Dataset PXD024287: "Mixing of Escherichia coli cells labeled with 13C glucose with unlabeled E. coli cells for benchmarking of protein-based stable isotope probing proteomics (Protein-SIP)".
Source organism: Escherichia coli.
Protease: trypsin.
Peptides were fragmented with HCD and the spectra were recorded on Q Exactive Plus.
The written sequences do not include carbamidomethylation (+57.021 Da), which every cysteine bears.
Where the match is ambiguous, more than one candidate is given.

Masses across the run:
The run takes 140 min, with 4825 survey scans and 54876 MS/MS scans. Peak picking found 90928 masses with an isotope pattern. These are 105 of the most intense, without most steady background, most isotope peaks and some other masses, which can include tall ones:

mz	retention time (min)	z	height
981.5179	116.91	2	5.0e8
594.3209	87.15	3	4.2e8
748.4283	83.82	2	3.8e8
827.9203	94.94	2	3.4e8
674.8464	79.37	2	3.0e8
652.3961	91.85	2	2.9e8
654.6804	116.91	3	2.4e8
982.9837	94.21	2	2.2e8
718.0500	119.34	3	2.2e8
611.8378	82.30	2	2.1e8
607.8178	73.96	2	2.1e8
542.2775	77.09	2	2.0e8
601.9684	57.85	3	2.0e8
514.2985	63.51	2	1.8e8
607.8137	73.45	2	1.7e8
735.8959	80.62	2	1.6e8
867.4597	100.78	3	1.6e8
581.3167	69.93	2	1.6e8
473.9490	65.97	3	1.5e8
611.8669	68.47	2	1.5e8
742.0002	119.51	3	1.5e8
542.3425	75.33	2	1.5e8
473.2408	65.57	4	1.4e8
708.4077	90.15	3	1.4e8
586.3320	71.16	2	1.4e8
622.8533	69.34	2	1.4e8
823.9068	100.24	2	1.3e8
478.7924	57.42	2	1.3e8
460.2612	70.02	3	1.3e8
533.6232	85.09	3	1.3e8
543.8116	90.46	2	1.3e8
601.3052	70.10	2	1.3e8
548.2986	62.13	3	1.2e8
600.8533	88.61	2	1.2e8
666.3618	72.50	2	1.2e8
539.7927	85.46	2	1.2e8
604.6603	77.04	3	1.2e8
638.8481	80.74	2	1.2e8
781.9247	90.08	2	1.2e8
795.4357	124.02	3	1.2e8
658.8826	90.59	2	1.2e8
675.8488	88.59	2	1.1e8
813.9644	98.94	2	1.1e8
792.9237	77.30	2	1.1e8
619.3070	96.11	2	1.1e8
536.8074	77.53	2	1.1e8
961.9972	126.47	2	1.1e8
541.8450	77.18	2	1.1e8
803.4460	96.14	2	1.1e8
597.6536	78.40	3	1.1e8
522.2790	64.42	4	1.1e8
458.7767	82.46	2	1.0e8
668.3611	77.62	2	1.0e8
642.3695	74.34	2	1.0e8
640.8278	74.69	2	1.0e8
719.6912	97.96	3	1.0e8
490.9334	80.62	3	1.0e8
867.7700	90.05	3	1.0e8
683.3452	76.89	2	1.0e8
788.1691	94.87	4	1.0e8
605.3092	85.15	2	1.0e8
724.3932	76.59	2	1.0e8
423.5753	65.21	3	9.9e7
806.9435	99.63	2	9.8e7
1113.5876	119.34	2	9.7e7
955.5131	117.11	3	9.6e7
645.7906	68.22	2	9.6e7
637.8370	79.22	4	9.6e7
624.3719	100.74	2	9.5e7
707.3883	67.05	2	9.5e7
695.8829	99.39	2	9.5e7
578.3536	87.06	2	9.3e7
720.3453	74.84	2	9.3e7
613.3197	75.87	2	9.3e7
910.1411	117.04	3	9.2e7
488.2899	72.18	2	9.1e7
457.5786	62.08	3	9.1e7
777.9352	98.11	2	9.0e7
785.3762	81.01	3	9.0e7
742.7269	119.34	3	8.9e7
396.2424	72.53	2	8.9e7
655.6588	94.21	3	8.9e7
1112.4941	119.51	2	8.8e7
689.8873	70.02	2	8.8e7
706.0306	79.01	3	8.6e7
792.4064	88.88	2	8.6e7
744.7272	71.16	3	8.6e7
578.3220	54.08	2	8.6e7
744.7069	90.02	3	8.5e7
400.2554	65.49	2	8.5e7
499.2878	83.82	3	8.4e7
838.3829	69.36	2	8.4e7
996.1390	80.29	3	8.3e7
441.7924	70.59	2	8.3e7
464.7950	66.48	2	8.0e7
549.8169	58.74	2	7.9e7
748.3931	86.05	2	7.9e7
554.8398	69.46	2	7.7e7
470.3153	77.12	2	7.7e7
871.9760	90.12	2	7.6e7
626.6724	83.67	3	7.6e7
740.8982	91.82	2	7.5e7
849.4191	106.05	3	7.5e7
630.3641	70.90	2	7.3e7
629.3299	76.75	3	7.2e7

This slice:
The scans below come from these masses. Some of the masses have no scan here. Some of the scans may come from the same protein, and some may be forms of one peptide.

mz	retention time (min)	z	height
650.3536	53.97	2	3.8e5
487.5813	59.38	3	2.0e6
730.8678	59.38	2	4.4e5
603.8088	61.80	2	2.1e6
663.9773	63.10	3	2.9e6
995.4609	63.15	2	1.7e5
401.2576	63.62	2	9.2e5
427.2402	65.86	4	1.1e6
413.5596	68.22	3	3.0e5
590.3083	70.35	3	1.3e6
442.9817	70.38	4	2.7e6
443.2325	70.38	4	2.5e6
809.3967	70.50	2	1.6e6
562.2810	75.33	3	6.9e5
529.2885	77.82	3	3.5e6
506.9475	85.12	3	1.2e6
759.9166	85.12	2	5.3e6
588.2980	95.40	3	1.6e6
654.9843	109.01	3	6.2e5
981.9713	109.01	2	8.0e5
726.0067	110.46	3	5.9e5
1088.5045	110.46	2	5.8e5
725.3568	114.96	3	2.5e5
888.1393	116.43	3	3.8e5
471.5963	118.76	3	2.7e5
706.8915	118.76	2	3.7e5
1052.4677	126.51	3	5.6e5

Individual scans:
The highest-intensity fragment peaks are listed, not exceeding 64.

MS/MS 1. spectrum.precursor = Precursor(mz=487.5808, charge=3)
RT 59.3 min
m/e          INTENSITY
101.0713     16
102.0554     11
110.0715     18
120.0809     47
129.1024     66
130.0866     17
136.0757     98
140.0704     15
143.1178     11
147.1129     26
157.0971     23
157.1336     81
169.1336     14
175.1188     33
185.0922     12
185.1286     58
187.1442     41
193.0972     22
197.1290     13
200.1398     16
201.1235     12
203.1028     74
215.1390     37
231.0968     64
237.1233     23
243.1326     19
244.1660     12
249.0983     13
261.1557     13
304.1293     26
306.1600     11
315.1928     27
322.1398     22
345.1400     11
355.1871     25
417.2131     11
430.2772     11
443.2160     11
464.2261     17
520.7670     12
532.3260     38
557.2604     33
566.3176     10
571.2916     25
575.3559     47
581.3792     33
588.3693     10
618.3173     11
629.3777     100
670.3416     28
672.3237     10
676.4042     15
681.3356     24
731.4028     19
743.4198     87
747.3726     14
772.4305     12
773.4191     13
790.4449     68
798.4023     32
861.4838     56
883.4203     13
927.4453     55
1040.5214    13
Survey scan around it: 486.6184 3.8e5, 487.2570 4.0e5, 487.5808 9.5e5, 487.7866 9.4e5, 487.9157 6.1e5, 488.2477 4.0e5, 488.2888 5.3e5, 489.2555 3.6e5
Assigned peaks: 175.1188 -> y1+; 306.1600 -> y2+; 443.2160 -> y3+; 557.2604 -> y4+; 670.3416 -> y5+; 798.4023 -> y6+; 927.4453 -> y7+; 464.2261 -> y7++; 1040.5214 -> y8+; 520.7670 -> y8++; 571.2916 -> y9++; 681.3356 -> y11++; 157.0971 -> b2+; 672.3237 -> y11-H2O++; 129.1024 -> a2+; 304.1293 -> int. GYT-H2O; 322.1398 -> int. GYT; 101.0713 -> Q immonium; 102.0554 -> E immonium; 110.0715 -> H immonium; 136.0757 -> Y immonium
Possible sequences:
1. VGYTIEQINHMR (99%)
From: Protein SopA (sopA, P62557)
Probable co-eluting peptide: IANTPAFIK/2 at m/z 487.79, with 147.1129 -> y1+; 185.1286 -> b2+; 575.3559 -> y5+; 676.4042 -> y6+; 790.4449 -> y7+; 861.4838 -> y8+

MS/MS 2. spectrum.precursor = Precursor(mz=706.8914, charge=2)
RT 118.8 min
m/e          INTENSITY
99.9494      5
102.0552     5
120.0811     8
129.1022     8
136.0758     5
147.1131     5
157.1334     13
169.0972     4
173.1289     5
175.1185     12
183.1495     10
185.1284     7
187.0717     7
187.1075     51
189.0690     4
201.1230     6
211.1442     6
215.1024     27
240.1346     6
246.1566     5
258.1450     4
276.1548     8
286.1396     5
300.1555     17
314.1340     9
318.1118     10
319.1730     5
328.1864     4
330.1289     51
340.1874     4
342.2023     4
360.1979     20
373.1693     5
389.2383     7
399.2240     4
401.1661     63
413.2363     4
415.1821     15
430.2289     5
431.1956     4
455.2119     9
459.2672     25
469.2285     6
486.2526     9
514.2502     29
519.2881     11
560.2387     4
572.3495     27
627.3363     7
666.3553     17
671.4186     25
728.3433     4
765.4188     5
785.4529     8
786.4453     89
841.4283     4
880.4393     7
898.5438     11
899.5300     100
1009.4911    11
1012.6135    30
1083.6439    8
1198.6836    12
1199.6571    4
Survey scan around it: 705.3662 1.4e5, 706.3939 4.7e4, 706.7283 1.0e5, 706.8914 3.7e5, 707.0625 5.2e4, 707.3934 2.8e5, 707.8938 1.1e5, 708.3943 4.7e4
Assigned peaks: 175.1185 -> y1+; 246.1566 -> y2+; 360.1979 -> y3+; 459.2672 -> y4+; 572.3495 -> y5+; 671.4186 -> y6+; 786.4453 -> y7+; 899.5300 -> y8+; 1012.6135 -> y9+; 1083.6439 -> y10+; 1198.6836 -> y11+; 215.1024 -> b2+; 330.1289 -> b3+; 401.1661 -> b4+; 514.2502 -> b5+; 627.3363 -> b6+; 841.4283 -> b8+; 187.1075 -> a2+; 373.1693 -> a4+; 486.2526 -> a5+; 157.1334 -> int. AL-CO; 185.1284 -> int. AL; 187.0717 -> int. DA; 286.1396 -> int. VDA; 300.1555 -> int. DAL; 328.1864 -> int. IDV; 342.2023 -> int. LID; 399.2240 -> int. VDAL; 413.2363 -> int. DALI
Possible sequences:
1. DVDALIDVLVNAR (99%)
From: 3-demethoxyubiquinol 3-hydroxylase (ubiF, P75728)

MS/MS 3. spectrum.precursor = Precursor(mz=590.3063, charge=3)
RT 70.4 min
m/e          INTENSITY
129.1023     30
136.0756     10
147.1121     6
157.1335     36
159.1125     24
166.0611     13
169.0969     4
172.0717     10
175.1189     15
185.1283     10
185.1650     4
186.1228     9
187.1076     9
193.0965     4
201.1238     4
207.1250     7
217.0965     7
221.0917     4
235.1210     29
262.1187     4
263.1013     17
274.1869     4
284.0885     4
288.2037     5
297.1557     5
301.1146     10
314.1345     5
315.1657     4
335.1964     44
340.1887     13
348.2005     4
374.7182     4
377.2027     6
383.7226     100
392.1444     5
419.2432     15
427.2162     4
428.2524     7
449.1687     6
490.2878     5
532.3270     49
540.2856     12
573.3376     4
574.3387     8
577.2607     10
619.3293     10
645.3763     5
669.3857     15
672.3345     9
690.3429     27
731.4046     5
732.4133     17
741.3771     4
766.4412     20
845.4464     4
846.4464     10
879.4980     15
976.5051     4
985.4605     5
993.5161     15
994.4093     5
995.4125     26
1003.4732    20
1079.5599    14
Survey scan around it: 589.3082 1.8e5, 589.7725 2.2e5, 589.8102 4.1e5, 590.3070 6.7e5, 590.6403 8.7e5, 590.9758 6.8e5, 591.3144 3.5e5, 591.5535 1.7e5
Assigned peaks: 175.1189 -> y1+; 288.2037 -> y2+; 419.2432 -> y3+; 532.3270 -> y4+; 669.3857 -> y5+; 335.1964 -> y5++; 766.4412 -> y6+; 383.7226 -> y6++; 1079.5599 -> y9+; 540.2856 -> y9++; 263.1013 -> b2+; 392.1444 -> b3+; 449.1687 -> b4+; 577.2607 -> b5+; 690.3429 -> b6+; 1003.4732 -> b9+; 672.3345 -> b6-H2O+; 985.4605 -> b9-H2O+; 186.1228 -> int. GK; 207.1250 -> int. PH-CO; 235.1210 -> int. PH; 297.1557 -> int. EGK-H2O; 314.1345 -> int. PTD; 315.1657 -> int. EGK; 348.2005 -> int. PHL; 427.2162 -> int. LPTD; 428.2524 -> int. EGKL
Possible sequences:
1. FDEGKLPTDPHLMLR (99%)
From: Protein SopA (sopA, P62557)

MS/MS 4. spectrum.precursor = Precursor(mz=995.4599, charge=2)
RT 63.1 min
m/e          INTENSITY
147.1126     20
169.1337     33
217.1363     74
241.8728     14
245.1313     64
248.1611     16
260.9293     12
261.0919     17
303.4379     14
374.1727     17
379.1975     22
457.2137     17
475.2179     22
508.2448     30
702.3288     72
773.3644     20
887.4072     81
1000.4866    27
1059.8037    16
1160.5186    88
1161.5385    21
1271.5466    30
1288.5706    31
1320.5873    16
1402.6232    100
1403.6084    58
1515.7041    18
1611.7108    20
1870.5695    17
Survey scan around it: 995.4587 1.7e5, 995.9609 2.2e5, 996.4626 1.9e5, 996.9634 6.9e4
Assigned peaks: 147.1126 -> y1+; 248.1611 -> y2+; 379.1975 -> y3+; 508.2448 -> y4+; 702.3288 -> y6+; 773.3644 -> y7+; 887.4072 -> y8+; 1000.4866 -> y9+; 1160.5186 -> y10+; 1288.5706 -> y11+; 1402.6232 -> y12+; 1515.7041 -> y13+; 245.1313 -> b2+; 374.1727 -> b3+; 475.2179 -> b4+; 1611.7108 -> b14+; 1271.5466 -> y11-NH3+; 457.2137 -> b4-H2O+; 217.1363 -> a2+; 261.0919 -> int. ME
Possible sequences:
1. LMETLNQCINAGHEMTK (99%)
From: Protein SopA (sopA, P62557)

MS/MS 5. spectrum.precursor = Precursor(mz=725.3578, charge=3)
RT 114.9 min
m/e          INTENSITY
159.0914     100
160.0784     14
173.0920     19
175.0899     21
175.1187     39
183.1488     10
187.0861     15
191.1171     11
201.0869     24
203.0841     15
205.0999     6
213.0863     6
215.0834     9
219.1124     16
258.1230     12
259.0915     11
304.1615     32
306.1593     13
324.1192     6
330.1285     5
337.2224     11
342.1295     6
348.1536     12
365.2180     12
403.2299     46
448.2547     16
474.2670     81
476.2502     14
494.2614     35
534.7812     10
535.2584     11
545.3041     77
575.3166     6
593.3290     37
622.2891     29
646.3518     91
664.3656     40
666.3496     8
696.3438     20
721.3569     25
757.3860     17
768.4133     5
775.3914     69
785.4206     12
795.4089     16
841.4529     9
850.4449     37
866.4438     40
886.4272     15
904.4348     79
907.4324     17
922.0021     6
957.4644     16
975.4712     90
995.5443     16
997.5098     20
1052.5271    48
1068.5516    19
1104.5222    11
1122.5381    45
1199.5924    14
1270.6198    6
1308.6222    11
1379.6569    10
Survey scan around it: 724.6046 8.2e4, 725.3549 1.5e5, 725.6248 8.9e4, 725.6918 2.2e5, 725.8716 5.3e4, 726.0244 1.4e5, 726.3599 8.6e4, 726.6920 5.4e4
Assigned peaks: 175.1187 -> y1+; 304.1615 -> y2+; 403.2299 -> y3+; 474.2670 -> y4+; 545.3041 -> y5+; 646.3518 -> y6+; 775.3914 -> y7+; 904.4348 -> y8+; 975.4712 -> y9+; 1122.5381 -> y10+; 1308.6222 -> y11+; 1379.6569 -> y12+; 203.0841 -> b2+; 696.3438 -> b7+; 795.4089 -> b8+; 866.4438 -> b9+; 1052.5271 -> b10+; 1199.5924 -> b11+; 1270.6198 -> b12+; 757.3860 -> y7-H2O+; 886.4272 -> y8-H2O+; 957.4644 -> y9-H2O+; 1104.5222 -> y10-H2O+; 175.0899 -> a2+; 173.0920 -> int. TA; 191.1171 -> int. FA-CO; 201.0869 -> int. AE; 219.1124 -> int. FA; 258.1230 -> int. AW; 259.0915 -> int. EE; 330.1285 -> int. AEE; 348.1536 -> int. FAE; 365.2180 -> int. PGPL; 494.2614 -> int. PGPLE; 593.3290 -> int. PGPLEV; 159.0914 -> W immonium
Possible sequences:
1. MAPGPLEVAWFAEETAAVER (99%)
From: Ubiquinone biosynthesis accessory factor UbiJ (ubiJ, P0ADP7)

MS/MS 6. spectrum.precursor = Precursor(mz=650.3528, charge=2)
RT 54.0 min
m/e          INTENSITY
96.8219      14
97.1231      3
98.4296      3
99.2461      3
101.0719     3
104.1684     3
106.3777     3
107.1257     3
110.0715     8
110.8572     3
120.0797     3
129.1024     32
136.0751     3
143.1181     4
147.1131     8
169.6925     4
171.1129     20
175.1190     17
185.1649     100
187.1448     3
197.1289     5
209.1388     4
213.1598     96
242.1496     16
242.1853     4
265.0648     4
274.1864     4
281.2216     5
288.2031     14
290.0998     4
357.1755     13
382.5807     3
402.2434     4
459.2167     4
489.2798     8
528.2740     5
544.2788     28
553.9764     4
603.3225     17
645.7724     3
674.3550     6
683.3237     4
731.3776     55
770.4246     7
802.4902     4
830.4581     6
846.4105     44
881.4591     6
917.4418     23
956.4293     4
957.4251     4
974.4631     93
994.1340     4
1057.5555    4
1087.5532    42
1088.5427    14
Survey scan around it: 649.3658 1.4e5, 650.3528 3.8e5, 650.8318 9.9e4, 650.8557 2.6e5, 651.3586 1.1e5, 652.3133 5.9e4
Assigned peaks: 175.1190 -> y1+; 274.1864 -> y2+; 402.2434 -> y3+; 489.2798 -> y4+; 603.3225 -> y5+; 674.3550 -> y6+; 731.3776 -> y7+; 846.4105 -> y8+; 917.4418 -> y9+; 459.2167 -> y9++; 974.4631 -> y10+; 1087.5532 -> y11+; 544.2788 -> y11++; 213.1598 -> b2+; 957.4251 -> y10-NH3+; 185.1649 -> a2+; 143.1181 -> int. IG-CO; 171.1129 -> int. IG; 242.1496 -> int. IGA; 357.1755 -> int. IGAD; 101.0719 -> Q immonium
Possible sequences:
1. LVIGADGANSQVR (99%)
From: 3-demethoxyubiquinol 3-hydroxylase (ubiF, P75728)

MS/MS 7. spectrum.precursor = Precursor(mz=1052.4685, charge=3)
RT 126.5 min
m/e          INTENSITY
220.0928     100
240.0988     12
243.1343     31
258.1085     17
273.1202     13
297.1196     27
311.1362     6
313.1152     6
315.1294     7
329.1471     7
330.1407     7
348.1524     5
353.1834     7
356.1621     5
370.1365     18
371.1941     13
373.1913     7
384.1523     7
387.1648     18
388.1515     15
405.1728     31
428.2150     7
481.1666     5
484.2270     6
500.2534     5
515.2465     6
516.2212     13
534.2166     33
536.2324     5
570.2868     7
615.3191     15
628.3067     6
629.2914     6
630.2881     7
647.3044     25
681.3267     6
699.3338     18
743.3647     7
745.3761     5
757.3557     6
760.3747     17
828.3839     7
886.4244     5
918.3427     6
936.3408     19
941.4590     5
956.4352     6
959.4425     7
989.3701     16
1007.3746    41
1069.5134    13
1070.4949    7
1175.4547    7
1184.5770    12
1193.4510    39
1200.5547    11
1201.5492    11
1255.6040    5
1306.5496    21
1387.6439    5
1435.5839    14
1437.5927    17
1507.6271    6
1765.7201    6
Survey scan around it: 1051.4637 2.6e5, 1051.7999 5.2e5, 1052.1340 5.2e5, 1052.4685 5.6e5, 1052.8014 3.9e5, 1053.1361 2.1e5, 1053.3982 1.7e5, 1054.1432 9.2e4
Assigned peaks: 220.0928 -> y2+; 348.1524 -> y3+; 405.1728 -> y4+; 534.2166 -> y5+; 647.3044 -> y6+; 760.3747 -> y7+; 516.2212 -> b5+; 936.3408 -> b8+; 1007.3746 -> b9+; 1193.4510 -> b10+; 1306.5496 -> b11+; 1435.5839 -> b12+; 330.1407 -> y3-H2O+; 387.1648 -> y4-H2O+; 388.1515 -> y4-NH3+; 629.2914 -> y6-H2O+; 743.3647 -> y7-NH3+; 918.3427 -> b8-H2O+; 989.3701 -> b9-H2O+; 1175.4547 -> b10-H2O+; 240.0988 -> int. QE-H2O; 243.1343 -> int. LE; 258.1085 -> int. QE; 273.1202 -> int. GQS; 297.1196 -> int. EGQ-H2O; 311.1362 -> int. EAQ-H2O; 315.1294 -> int. EGQ; 329.1471 -> int. EAQ; 353.1834 -> int. EQL-H2O; 371.1941 -> int. EQL; 373.1913 -> int. QML; 428.2150 -> int. LEGQ; 500.2534 -> int. AWLE
Possible sequences:
1. SGLEECEMAWLEAQEQLEQMLLEGQSN selected as M+3 (85%)
From: Probable ATP-binding protein YheS (yheS, P63390)

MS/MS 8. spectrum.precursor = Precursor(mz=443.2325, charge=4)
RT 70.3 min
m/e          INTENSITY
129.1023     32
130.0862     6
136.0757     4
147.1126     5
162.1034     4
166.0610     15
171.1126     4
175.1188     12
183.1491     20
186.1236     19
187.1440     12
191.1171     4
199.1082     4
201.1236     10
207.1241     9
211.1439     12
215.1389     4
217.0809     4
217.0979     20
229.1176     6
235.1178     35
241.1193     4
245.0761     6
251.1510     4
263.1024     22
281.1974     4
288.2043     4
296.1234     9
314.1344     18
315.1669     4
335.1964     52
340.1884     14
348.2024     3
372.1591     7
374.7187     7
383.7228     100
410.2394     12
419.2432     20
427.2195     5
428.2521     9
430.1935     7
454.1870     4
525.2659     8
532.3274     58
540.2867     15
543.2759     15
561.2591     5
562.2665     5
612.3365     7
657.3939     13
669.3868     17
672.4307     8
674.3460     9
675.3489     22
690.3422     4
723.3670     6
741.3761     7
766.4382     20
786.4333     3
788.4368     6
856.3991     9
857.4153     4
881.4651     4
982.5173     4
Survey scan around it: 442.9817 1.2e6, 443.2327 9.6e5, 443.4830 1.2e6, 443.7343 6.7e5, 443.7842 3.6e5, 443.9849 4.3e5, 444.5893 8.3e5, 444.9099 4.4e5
Assigned peaks: 175.1188 -> y1+; 288.2043 -> y2+; 419.2432 -> y3+; 532.3274 -> y4+; 669.3868 -> y5+; 335.1964 -> y5++; 766.4382 -> y6+; 383.7228 -> y6++; 881.4651 -> y7+; 982.5173 -> y8+; 540.2867 -> y9++; 263.1024 -> b2+; 690.3422 -> b6+; 171.1126 -> int. PT-CO; 183.1491 -> int. LP-CO; 186.1236 -> int. GK; 199.1082 -> int. PT; 207.1241 -> int. PH-CO; 211.1439 -> int. LP; 217.0809 -> int. TD; 235.1178 -> int. PH; 245.0761 -> int. DE; 251.1510 -> int. HL; 296.1234 -> int. PTD-H2O; 314.1344 -> int. PTD; 315.1669 -> int. EGK; 348.2024 -> int. PHL; 427.2195 -> int. LPTD; 428.2521 -> int. EGKL; 430.1935 -> int. DEGK
Possible sequences:
1. FDEGKLPTDPHLMLR selected as M+1 (99%)
From: Protein SopA (sopA, P62557)

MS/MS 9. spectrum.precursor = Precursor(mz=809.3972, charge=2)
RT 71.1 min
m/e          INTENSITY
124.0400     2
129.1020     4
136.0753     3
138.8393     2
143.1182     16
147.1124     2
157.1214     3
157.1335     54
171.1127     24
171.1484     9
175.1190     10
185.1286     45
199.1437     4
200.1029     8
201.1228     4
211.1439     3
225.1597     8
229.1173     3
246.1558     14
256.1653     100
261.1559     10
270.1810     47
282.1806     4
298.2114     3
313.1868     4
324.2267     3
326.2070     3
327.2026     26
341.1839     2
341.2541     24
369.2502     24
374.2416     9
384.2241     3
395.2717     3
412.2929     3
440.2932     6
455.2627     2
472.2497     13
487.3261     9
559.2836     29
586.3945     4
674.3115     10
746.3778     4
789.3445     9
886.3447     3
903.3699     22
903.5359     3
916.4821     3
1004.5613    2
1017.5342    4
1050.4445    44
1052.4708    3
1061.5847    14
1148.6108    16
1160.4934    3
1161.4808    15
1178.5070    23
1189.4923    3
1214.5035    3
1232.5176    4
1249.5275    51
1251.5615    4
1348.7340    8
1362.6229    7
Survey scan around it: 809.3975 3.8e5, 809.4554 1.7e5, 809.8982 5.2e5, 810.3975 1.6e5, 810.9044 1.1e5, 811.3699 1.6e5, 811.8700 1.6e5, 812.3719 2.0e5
Assigned peaks: 175.1190 -> y1+; 246.1558 -> y2+; 472.2497 -> y4+; 559.2836 -> y5+; 674.3115 -> y6+; 789.3445 -> y7+; 903.3699 -> y8+; 1050.4445 -> y9+; 1178.5070 -> y10+; 1362.6229 -> y12+; 185.1286 -> b2+; 256.1653 -> b3+; 369.2502 -> b4+; 440.2932 -> b5+; 886.3447 -> y8-NH3+; 1160.4934 -> y10-H2O+; 1161.4808 -> y10-NH3+; 1232.5176 -> y11-NH3+; 157.1335 -> a2+; 341.2541 -> a4+; 412.2929 -> a5+; 200.1029 -> int. AQ; 298.2114 -> int. IAI; 313.1868 -> int. IAQ; 384.2241 -> int. AIAQ
Possible sequences:
1. AIAIAQFNDDSPEAR (99%)
From: Protein SopA (sopA, P62557)

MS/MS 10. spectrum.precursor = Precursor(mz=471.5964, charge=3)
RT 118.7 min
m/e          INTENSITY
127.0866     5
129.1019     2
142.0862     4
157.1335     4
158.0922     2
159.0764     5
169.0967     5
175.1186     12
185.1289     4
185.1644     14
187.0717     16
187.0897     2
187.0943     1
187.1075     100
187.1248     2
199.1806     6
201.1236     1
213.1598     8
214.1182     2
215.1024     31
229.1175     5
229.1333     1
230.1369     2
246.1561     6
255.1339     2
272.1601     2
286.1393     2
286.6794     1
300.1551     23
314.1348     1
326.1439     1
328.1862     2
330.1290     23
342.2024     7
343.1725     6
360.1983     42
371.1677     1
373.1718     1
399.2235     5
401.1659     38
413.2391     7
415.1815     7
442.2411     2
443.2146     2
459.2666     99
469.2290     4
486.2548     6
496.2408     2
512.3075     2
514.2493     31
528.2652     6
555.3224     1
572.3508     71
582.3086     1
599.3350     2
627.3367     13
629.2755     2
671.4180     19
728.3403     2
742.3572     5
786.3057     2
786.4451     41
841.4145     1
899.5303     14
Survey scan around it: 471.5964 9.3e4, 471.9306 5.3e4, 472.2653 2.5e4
Same neutral mass as scan 2, in a different charge state and at about the same time. Shared peaks include that scan's y1+, y2+, y3+, y4+, y5+, y6+, y7+ and y8+.
Assigned peaks: 175.1186 -> y1+; 246.1561 -> y2+; 360.1983 -> y3+; 459.2666 -> y4+; 230.1369 -> y4++; 572.3508 -> y5+; 286.6794 -> y5++; 671.4180 -> y6+; 786.4451 -> y7+; 899.5303 -> y8+; 215.1024 -> b2+; 330.1290 -> b3+; 401.1659 -> b4+; 514.2493 -> b5+; 627.3367 -> b6+; 742.3572 -> b7+; 158.0922 -> y1-NH3+; 343.1725 -> y3-NH3+; 442.2411 -> y4-NH3+; 555.3224 -> y5-NH3+; 496.2408 -> b5-H2O+; 187.1075 -> a2+; 373.1718 -> a4+; 486.2548 -> a5+; 599.3350 -> a6+; 157.1335 -> int. AL-CO; 159.0764 -> int. DA-CO; 185.1289 -> int. AL; 185.1644 -> int. VL-CO; 187.0717 -> int. DA; 201.1236 -> int. ID-CO; 213.1598 -> int. VL; 214.1182 -> int. VN; 229.1175 -> int. ID; 286.1393 -> int. VDA; 300.1551 -> int. DAL; 328.1862 -> int. IDV; 342.2024 -> int. LID; 399.2235 -> int. VDAL; 413.2391 -> int. DALI
Possible sequences:
1. DVDALIDVLVNAR (99%)
From: 3-demethoxyubiquinol 3-hydroxylase (ubiF, P75728)

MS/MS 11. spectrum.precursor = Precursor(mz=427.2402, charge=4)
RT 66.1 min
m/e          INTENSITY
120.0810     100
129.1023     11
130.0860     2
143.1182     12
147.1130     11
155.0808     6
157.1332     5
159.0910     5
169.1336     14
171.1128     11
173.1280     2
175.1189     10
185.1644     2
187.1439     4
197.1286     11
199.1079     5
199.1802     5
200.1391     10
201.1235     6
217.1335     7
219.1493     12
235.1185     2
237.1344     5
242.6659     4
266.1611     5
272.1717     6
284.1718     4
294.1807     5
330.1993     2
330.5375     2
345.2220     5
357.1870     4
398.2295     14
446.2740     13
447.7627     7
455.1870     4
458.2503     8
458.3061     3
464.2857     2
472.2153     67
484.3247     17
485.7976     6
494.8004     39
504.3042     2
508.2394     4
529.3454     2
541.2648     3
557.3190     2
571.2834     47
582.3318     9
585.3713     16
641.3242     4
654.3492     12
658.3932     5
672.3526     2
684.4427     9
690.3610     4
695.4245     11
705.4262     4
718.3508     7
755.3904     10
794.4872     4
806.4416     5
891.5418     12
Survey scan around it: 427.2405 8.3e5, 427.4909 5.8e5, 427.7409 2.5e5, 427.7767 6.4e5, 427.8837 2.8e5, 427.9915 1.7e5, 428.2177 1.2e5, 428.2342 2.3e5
Assigned peaks: 147.1130 -> y1+; 284.1718 -> y2+; 582.3318 -> y6+; 695.4245 -> y7+; 794.4872 -> y8+; 891.5418 -> y9+; 446.2740 -> y9++; 494.8004 -> y10++; 330.1993 -> y10+++; 357.1870 -> b3+; 472.2153 -> b4+; 571.2834 -> b5+; 718.3508 -> b6+; 129.1023 -> y1-H2O+; 130.0860 -> y1-NH3+; 266.1611 -> y2-H2O+; 455.1870 -> b4-NH3+; 690.3610 -> a6+; 143.1182 -> int. IG-CO; 169.1336 -> int. PV-CO; 171.1128 -> int. IG; 197.1286 -> int. PV; 294.1807 -> int. PPV; 464.2857 -> int. PPVIG; 120.0810 -> F immonium
Possible sequences:
1. RAEDVFPPVIGVAAHK (99%)
From: Protein SopA (sopA, P62557)

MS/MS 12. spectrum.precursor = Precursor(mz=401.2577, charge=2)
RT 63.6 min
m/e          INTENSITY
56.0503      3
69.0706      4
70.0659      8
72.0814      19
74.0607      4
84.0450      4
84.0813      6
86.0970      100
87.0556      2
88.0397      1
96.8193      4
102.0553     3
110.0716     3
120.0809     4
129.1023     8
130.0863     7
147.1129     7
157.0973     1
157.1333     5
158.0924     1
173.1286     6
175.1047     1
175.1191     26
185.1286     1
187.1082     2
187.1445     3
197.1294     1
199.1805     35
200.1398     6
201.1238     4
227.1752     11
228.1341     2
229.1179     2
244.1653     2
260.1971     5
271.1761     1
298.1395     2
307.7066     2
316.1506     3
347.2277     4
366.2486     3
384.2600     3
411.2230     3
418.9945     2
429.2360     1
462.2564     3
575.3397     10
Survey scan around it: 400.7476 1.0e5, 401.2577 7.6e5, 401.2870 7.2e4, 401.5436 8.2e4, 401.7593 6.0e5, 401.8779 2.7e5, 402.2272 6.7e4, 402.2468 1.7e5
Assigned peaks: 147.1129 -> y1+; 260.1971 -> y2+; 347.2277 -> y3+; 462.2564 -> y4+; 575.3397 -> y5+; 227.1752 -> b2+; 129.1023 -> y1-H2O+; 130.0863 -> y1-NH3+; 199.1805 -> a2+; 173.1286 -> int. SI-CO; 201.1238 -> int. SI; 229.1179 -> int. LD; 298.1395 -> int. LDS-H2O; 316.1506 -> int. LDS; 429.2360 -> int. ILDS; 84.0813 -> K-NH3 immonium; 86.0970 -> L/I immonium; 88.0397 -> D immonium
Possible sequences:
1. IILDSIK (98%)
From: Probable ATP-binding protein YheS (yheS, P63390)

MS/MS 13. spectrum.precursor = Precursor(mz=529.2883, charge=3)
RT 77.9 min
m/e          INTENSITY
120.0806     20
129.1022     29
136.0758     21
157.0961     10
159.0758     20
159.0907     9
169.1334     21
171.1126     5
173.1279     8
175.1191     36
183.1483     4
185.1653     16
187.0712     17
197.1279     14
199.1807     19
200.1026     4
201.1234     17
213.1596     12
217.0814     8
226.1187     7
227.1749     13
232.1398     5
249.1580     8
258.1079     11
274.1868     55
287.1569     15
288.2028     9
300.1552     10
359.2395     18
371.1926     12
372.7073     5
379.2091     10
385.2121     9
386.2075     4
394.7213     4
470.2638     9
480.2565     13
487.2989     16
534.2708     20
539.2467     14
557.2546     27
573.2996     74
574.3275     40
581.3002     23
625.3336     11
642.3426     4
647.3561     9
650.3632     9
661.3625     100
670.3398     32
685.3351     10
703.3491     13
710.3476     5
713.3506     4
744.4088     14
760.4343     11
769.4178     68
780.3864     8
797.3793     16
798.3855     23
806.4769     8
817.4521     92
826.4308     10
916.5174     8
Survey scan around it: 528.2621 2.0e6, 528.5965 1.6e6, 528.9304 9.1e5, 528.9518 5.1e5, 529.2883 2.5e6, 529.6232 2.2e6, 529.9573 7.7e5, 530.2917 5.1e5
Assigned peaks: 175.1191 -> y1+; 288.2028 -> y2+; 359.2395 -> y3+; 487.2989 -> y4+; 574.3275 -> y5+; 661.3625 -> y6+; 760.4343 -> y7+; 817.4521 -> y8+; 916.5174 -> y9+; 171.1126 -> b2+; 300.1552 -> b3+; 371.1926 -> b4+; 557.2546 -> b6+; 670.3398 -> b7+; 826.4308 -> b9+; 539.2467 -> b6-H2O+; 642.3426 -> a7+; 129.1022 -> int. VG-CO; 157.0961 -> int. VG; 185.1653 -> int. LV-CO; 200.1026 -> int. QA; 213.1596 -> int. LV; 258.1079 -> int. GEA
Possible sequences:
1. IGEAADLVGVSSQAIR (99%)
From: Protein SopA (sopA, P62557)
Probable co-eluting peptide: DAQSALTVSETTFGR/3 at m/z 528.26, with 187.0712 -> b2+; 232.1398 -> y2+; 379.2091 -> y3+; 480.2565 -> y4+; 581.3002 -> y5+; 710.3476 -> y6+; 797.3793 -> y7+

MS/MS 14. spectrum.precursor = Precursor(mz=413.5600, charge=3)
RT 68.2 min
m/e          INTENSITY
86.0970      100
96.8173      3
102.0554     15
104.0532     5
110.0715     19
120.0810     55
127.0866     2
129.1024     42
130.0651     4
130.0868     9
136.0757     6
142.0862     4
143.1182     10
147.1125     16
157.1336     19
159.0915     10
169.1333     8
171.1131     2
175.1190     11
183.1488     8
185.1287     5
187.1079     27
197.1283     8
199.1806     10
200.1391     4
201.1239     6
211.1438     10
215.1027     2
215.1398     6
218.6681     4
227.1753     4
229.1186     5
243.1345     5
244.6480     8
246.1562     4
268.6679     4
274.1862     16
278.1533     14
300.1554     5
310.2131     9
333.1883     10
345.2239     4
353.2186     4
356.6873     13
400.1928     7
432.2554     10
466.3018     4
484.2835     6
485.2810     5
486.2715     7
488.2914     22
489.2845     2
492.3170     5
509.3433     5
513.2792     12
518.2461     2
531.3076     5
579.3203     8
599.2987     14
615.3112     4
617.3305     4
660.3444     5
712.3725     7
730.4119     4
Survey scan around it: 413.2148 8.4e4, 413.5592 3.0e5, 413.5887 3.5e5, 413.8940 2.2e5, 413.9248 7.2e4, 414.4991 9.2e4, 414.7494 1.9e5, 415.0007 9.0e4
Assigned peaks: 175.1190 -> y1+; 333.1883 -> y3+; 432.2554 -> y4+; 579.3203 -> y5+; 400.1928 -> b4+; 513.2792 -> b5+; 660.3444 -> b6+; 485.2810 -> a5+; 300.1554 -> int. DAI; 86.0970 -> L/I immonium; 120.0810 -> F immonium
Possible sequences:
1. RGDAIFFVTGR (99%)
From: Class B acid phosphatase (aphA, P0AE22)
Probable co-eluting peptide: AKPVLLEPIMK/3 at m/z 413.59, with 147.1125 -> y1+; 200.1391 -> b2+; 278.1533 -> y2+; 488.2914 -> y4+; 509.3433 -> b5+; 617.3305 -> y5+; 730.4119 -> y6+

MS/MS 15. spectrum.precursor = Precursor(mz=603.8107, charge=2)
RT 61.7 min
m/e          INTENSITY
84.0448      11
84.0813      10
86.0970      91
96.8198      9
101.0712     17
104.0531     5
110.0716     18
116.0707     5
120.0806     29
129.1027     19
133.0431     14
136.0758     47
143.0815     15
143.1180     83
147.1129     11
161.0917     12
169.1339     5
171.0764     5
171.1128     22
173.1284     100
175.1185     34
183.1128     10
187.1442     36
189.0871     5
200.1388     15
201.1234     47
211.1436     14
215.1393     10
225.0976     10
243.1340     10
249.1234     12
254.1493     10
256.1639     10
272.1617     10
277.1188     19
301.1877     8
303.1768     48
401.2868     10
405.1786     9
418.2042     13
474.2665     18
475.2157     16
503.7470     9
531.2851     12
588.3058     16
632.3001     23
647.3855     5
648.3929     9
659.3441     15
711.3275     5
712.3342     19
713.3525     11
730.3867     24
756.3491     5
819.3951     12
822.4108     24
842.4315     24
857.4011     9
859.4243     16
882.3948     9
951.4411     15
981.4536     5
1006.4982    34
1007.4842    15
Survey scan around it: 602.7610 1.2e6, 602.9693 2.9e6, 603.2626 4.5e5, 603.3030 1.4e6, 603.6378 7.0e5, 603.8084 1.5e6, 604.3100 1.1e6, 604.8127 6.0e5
Assigned peaks: 175.1185 -> y1+; 303.1768 -> y2+; 418.2042 -> y3+; 531.2851 -> y4+; 730.3867 -> y6+; 859.4243 -> y7+; 1006.4982 -> y8+; 503.7470 -> y8++; 201.1234 -> b2+; 713.3525 -> y6-NH3+; 183.1128 -> b2-H2O+; 173.1284 -> a2+; 405.1786 -> int. FEQ; 84.0448 -> E-H2O immonium; 86.0970 -> L/I immonium; 101.0712 -> Q immonium; 120.0806 -> F immonium
Possible sequences:
1. TVFEQAIDQR (99%)
From: Protein SopA (sopA, P62557)

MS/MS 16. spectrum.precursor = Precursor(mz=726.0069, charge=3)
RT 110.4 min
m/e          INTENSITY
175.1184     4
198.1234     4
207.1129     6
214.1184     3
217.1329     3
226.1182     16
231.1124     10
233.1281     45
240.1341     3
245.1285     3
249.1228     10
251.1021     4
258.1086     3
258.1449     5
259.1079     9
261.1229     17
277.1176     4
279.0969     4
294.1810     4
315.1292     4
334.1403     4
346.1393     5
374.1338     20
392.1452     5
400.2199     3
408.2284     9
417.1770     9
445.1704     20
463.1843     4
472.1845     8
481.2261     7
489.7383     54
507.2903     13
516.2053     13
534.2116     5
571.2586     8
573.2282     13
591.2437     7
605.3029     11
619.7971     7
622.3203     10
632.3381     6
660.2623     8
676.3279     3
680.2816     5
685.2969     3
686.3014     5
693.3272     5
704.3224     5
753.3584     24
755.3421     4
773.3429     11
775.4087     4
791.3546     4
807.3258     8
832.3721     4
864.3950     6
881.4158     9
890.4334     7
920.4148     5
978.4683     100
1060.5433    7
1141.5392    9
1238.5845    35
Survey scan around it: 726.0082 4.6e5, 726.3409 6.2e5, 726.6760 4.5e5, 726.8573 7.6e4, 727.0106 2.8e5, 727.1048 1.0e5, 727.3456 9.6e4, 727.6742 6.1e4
Assigned peaks: 294.1810 -> y2+; 408.2284 -> y3+; 507.2903 -> y4+; 622.3203 -> y5+; 753.3584 -> y6+; 881.4158 -> y7+; 978.4683 -> y8+; 489.7383 -> y8++; 1141.5392 -> y9+; 1238.5845 -> y10+; 619.7971 -> y10++; 693.3272 -> y11++; 277.1176 -> b2+; 392.1452 -> b3+; 463.1843 -> b4+; 534.2116 -> b5+; 591.2437 -> b6+; 704.3224 -> b7+; 791.3546 -> b8+; 864.3950 -> y7-NH3+; 481.2261 -> y8-NH3++; 259.1079 -> b2-H2O+; 374.1338 -> b3-H2O+; 445.1704 -> b4-H2O+; 516.2053 -> b5-H2O+; 573.2282 -> b6-H2O+; 773.3429 -> b8-H2O+; 920.4148 -> b9-H2O+; 249.1228 -> a2+; 676.3279 -> a7+; 198.1234 -> int. PQ-CO; 214.1184 -> int. VN; 217.1329 -> int. FP-CO; 226.1182 -> int. PQ; 233.1281 -> int. PY-CO; 240.1341 -> int. GIS-H2O; 245.1285 -> int. FP; 258.1086 -> int. DAA; 258.1449 -> int. GIS; 261.1229 -> int. PY; 315.1292 -> int. DAAG; 334.1403 -> int. FDA; 346.1393 -> int. MDV; 472.1845 -> int. PQMD; 685.2969 -> int. PQMDVN
Possible sequences:
1. EFDAAGISFPYPQMDVNFK (99%)
From: Small-conductance mechanosensitive channel (mscS, P0C0S2)

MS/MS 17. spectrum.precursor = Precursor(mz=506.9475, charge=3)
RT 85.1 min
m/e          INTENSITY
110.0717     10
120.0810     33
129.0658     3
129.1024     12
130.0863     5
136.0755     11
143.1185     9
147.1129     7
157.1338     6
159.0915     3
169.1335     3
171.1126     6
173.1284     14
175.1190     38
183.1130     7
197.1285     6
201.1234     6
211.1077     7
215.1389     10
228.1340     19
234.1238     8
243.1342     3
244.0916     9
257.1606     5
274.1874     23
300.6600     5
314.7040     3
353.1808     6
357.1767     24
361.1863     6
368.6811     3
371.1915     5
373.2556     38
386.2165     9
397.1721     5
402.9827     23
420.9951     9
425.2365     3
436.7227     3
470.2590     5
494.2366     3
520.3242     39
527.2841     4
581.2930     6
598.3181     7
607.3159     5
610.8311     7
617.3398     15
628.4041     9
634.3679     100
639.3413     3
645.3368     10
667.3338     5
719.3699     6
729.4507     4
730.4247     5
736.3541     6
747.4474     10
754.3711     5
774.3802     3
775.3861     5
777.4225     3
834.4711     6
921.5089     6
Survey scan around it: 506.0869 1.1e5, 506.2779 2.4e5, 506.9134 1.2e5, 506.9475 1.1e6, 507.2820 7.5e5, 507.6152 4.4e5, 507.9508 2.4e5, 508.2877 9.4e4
Assigned peaks: 175.1190 -> y1+; 274.1874 -> y2+; 373.2556 -> y3+; 520.3242 -> y4+; 634.3679 -> y5+; 747.4474 -> y6+; 921.5089 -> y8+; 228.1340 -> b2+; 357.1767 -> b3+; 470.2590 -> b4+; 527.2841 -> b5+; 598.3181 -> b6+; 257.1606 -> y2-NH3+; 617.3398 -> y5-NH3+; 730.4247 -> y6-NH3+; 211.1077 -> b2-NH3+; 581.2930 -> b6-NH3+; 667.3338 -> b7-H2O+; 754.3711 -> b8-H2O+; 129.0658 -> int. GA; 143.1185 -> int. LG-CO; 171.1126 -> int. LG; 173.1284 -> int. SI-CO; 183.1130 -> int. SI-H2O; 201.1234 -> int. SI; 215.1389 -> int. EL-CO; 243.1342 -> int. EL; 244.0916 -> int. NE; 361.1863 -> int. NFV; 371.1915 -> int. ELGA; 120.0810 -> F immonium
Possible sequences:
1. LNELGASSINFVVR (99%)
From: Small-conductance mechanosensitive channel (mscS, P0C0S2)

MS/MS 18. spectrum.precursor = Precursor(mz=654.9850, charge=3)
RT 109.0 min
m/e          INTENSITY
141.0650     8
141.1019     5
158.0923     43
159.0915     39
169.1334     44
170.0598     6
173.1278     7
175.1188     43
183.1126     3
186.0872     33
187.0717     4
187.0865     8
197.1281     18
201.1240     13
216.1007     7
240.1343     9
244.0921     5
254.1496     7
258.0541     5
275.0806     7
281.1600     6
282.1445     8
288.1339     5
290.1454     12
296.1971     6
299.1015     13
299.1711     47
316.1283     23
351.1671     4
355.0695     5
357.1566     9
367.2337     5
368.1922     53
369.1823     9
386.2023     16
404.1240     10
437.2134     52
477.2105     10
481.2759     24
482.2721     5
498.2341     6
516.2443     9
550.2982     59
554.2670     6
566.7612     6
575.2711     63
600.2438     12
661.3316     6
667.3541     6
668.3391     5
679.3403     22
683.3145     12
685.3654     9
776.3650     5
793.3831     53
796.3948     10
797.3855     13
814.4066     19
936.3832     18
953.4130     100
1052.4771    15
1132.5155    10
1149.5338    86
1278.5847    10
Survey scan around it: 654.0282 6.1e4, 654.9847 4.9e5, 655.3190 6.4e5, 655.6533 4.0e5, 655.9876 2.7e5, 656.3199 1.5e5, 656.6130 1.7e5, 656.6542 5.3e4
Assigned peaks: 175.1188 -> y1+; 290.1454 -> y2+; 437.2134 -> y3+; 550.2982 -> y4+; 679.3403 -> y5+; 793.3831 -> y6+; 953.4130 -> y7+; 477.2105 -> y7++; 1052.4771 -> y8+; 1149.5338 -> y9+; 575.2711 -> y9++; 1278.5847 -> y10+; 186.0872 -> b2+; 299.1711 -> b3+; 386.2023 -> b4+; 685.3654 -> b6+; 814.4066 -> b7+; 661.3316 -> y5-H2O+; 936.3832 -> y7-NH3+; 1132.5155 -> y9-NH3+; 566.7612 -> y9-NH3++; 281.1600 -> b3-H2O+; 282.1445 -> b3-NH3+; 368.1922 -> b4-H2O+; 481.2759 -> b5-H2O+; 667.3541 -> b6-H2O+; 668.3391 -> b6-NH3+; 796.3948 -> b7-H2O+; 797.3855 -> b7-NH3+; 158.0923 -> a2+; 169.1334 -> int. PV-CO; 173.1278 -> int. LS-CO; 183.1126 -> int. LS-H2O; 197.1281 -> int. PV; 201.1240 -> int. LS; 244.0921 -> int. NE; 275.0806 -> int. CN; 288.1339 -> int. WE-CO; 316.1283 -> int. WE; 357.1566 -> int. PVC; 404.1240 -> int. CNE; 516.2443 -> int. SIWE; 600.2438 -> int. PVCNE; 159.0915 -> W immonium
Possible sequences:
1. NALSIWEPVCNEIFDR (99%)
From: Protein SopA (sopA, P62557)

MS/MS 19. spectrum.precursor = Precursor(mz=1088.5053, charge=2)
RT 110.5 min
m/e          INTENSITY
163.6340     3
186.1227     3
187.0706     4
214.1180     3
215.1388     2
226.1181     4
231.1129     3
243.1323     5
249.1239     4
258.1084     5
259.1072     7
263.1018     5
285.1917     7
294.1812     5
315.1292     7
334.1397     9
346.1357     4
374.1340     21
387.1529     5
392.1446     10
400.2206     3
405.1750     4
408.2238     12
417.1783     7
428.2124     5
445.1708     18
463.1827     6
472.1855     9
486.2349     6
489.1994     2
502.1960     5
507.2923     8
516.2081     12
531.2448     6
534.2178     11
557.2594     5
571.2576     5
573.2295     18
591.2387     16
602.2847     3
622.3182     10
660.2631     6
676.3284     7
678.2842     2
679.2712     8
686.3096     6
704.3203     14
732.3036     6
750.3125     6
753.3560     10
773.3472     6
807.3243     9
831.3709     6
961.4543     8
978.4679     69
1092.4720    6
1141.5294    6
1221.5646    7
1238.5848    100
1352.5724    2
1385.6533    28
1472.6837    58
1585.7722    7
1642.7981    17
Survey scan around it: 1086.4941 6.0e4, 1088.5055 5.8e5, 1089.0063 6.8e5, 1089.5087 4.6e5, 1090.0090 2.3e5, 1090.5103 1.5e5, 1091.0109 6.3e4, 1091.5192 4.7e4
The same neutral mass as scan 16, in a different charge state and at about the same time. The peaks in common include that scan's y2+, y3+, y4+, y5+, y6+, y8+, y9+ and y10+.
Assigned peaks: 294.1812 -> y2+; 408.2238 -> y3+; 507.2923 -> y4+; 622.3182 -> y5+; 753.3560 -> y6+; 978.4679 -> y8+; 1141.5294 -> y9+; 1238.5848 -> y10+; 1385.6533 -> y11+; 1472.6837 -> y12+; 1585.7722 -> y13+; 1642.7981 -> y14+; 392.1446 -> b3+; 463.1827 -> b4+; 534.2178 -> b5+; 591.2387 -> b6+; 704.3203 -> b7+; 1221.5646 -> y10-NH3+; 259.1072 -> b2-H2O+; 374.1340 -> b3-H2O+; 445.1708 -> b4-H2O+; 516.2081 -> b5-H2O+; 573.2295 -> b6-H2O+; 686.3096 -> b7-H2O+; 773.3472 -> b8-H2O+; 249.1239 -> a2+; 676.3284 -> a7+; 186.1227 -> int. VN-CO; 187.0706 -> int. DA; 214.1180 -> int. VN; 226.1181 -> int. PQ; 258.1084 -> int. DAA; 263.1018 -> int. FD; 315.1292 -> int. DAAG; 334.1397 -> int. FDA; 405.1750 -> int. FDAA; 472.1855 -> int. PQMD; 486.2349 -> int. PYPQ; 571.2576 -> int. PQMDV; 732.3036 -> int. PYPQMD
Possible sequences:
1. EFDAAGISFPYPQMDVNFK (99%)
From: Small-conductance mechanosensitive channel (mscS, P0C0S2)

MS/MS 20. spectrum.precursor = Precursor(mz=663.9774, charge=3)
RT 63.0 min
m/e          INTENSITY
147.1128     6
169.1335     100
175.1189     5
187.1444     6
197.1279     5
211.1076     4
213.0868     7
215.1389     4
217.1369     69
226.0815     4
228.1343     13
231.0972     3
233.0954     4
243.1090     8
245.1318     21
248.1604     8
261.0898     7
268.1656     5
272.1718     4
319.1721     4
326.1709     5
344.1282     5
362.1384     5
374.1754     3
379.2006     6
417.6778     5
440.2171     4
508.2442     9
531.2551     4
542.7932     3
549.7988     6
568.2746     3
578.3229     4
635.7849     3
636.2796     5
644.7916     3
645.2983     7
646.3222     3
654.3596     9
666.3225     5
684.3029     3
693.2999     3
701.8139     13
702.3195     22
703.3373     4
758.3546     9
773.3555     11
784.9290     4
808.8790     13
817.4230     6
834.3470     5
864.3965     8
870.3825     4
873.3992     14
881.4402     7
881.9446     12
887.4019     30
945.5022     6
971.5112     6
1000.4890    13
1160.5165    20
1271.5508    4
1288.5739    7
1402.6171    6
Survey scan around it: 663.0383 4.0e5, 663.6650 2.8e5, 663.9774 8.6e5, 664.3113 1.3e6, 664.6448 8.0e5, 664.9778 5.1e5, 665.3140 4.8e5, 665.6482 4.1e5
Same neutral mass as scan 4, in a different charge state and at about the same time. Shared peaks include scan 4's y4+, y6+, y7+, y8+, y9+, y10+, y11+ and y12+.
Assigned peaks: 147.1128 -> y1+; 248.1604 -> y2+; 379.2006 -> y3+; 508.2442 -> y4+; 645.2983 -> y5+; 702.3195 -> y6+; 773.3555 -> y7+; 887.4019 -> y8+; 1000.4890 -> y9+; 1160.5165 -> y10+; 1288.5739 -> y11+; 644.7916 -> y11++; 1402.6171 -> y12+; 701.8139 -> y12++; 758.3546 -> y13++; 808.8790 -> y14++; 873.3992 -> y15++; 245.1318 -> b2+; 374.1754 -> b3+; 870.3825 -> y8-NH3+; 635.7849 -> y11-H2O++; 636.2796 -> y11-NH3++; 693.2999 -> y12-NH3++; 864.3965 -> y15-H2O++; 217.1369 -> a2+; 187.1444 -> int. TL-CO; 197.1279 -> int. TL-H2O; 213.0868 -> int. ET-H2O; 215.1389 -> int. TL; 228.1343 -> int. LN; 231.0972 -> int. ET; 233.0954 -> int. MT; 243.1090 -> int. NQ; 261.0898 -> int. ME; 344.1282 -> int. MET-H2O; 362.1384 -> int. MET
Possible sequences:
1. LMETLNQCINAGHEMTK (99%)
From: Protein SopA (sopA, P62557)

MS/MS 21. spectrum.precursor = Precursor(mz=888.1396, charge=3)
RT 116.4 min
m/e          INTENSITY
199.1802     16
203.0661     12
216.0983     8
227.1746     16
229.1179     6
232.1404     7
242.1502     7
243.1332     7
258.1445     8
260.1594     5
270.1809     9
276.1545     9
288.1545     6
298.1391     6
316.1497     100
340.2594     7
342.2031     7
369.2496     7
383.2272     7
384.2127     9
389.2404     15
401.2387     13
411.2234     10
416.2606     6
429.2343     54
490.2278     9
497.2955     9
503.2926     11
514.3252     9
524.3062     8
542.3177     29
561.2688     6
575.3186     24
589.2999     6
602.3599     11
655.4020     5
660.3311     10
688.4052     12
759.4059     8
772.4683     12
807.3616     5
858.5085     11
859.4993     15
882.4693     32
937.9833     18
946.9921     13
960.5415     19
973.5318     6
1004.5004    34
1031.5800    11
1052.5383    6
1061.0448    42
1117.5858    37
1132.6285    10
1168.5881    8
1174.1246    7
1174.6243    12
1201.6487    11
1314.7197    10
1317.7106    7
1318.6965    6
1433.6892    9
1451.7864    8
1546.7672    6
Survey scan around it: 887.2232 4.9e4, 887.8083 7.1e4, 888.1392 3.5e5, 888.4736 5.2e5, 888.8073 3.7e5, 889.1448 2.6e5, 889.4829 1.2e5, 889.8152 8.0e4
Assigned peaks: 276.1545 -> y2+; 389.2404 -> y3+; 575.3186 -> y4+; 688.4052 -> y5+; 858.5085 -> y7+; 973.5318 -> y8+; 1201.6487 -> y10+; 1314.7197 -> y11+; 1451.7864 -> y12+; 882.4693 -> y15++; 946.9921 -> y16++; 1004.5004 -> y17++; 1061.0448 -> y18++; 1117.5858 -> y19++; 1174.1246 -> y20++; 203.0661 -> b2+; 316.1497 -> b3+; 429.2343 -> b4+; 542.3177 -> b5+; 655.4020 -> b6+; 258.1445 -> y2-H2O+; 937.9833 -> y16-H2O++; 1052.5383 -> y18-NH3++; 298.1391 -> b3-H2O+; 411.2234 -> b4-H2O+; 524.3062 -> b5-H2O+; 288.1545 -> a3+; 401.2387 -> a4+; 514.3252 -> a5+; 199.1802 -> int. LL-CO; 216.0983 -> int. TN; 227.1746 -> int. LL; 229.1179 -> int. DL; 243.1332 -> int. LE; 340.2594 -> int. LLL; 342.2031 -> int. DLL; 1174.6243 -> y20++ 13C
Possible sequences:
1. SDLLLLDEPTNHLDLDAVIWLEK (99%)
From: Probable ATP-binding protein YheS (yheS, P63390)

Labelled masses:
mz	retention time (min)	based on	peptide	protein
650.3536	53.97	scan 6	LVIGADGANSQVR	ubiF
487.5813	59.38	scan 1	VGYTIEQINHMR	sopA
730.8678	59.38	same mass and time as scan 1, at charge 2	VGYTIEQINHMR	sopA
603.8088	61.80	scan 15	TVFEQAIDQR	sopA
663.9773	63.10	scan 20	LMETLNQCINAGHEMTK	sopA
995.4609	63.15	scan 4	LMETLNQCINAGHEMTK	sopA
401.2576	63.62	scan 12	IILDSIK	yheS
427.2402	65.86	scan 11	RAEDVFPPVIGVAAHK	sopA
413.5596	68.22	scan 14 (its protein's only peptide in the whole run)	RGDAIFFVTGR	aphA (rests on one peptide)
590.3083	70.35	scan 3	FDEGKLPTDPHLMLR	sopA
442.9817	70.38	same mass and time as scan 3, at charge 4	FDEGKLPTDPHLMLR	sopA
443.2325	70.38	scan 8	FDEGKLPTDPHLMLR selected as M+1	sopA
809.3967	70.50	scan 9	AIAIAQFNDDSPEAR	sopA
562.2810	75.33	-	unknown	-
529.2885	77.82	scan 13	IGEAADLVGVSSQAIR	sopA
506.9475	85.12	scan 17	LNELGASSINFVVR	mscS
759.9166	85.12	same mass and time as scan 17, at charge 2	LNELGASSINFVVR	mscS
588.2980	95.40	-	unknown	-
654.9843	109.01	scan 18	NALSIWEPVCNEIFDR	sopA
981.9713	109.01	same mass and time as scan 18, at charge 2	NALSIWEPVCNEIFDR	sopA
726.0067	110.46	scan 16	EFDAAGISFPYPQMDVNFK	mscS
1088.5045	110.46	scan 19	EFDAAGISFPYPQMDVNFK	mscS
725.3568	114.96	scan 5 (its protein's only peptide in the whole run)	MAPGPLEVAWFAEETAAVER	ubiJ (rests on one peptide)
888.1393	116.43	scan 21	SDLLLLDEPTNHLDLDAVIWLEK	yheS
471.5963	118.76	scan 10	DVDALIDVLVNAR	ubiF
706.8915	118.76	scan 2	DVDALIDVLVNAR	ubiF
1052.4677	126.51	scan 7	SGLEECEMAWLEAQEQLEQMLLEGQSN selected as M+3	yheS

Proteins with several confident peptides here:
- Scans 1, 3, 4, 8, 9, 11, 13, 15, 18 and 20: 8 peptides of Protein SopA (sopA, P62557). These scans cover residues 3-34, 42-57, 80-91, 100-115, 211-225, 347-356 and 364-379 of its 388 residues.
- Scans 2, 6 and 10: 2 peptides of 3-demethoxyubiquinol 3-hydroxylase (ubiF, P75728). These scans cover residues 160-172 and 307-319 of its 391 residues.
- Scans 7, 12 and 21: 3 peptides of Probable ATP-binding protein YheS (yheS, P63390). These scans cover residues 168-190, 326-332 and 611-637 of its 637 residues.
- Scans 16, 17 and 19: 2 peptides of Small-conductance mechanosensitive channel (mscS, P0C0S2). These scans cover residues 225-238 and 260-278 of its 286 residues.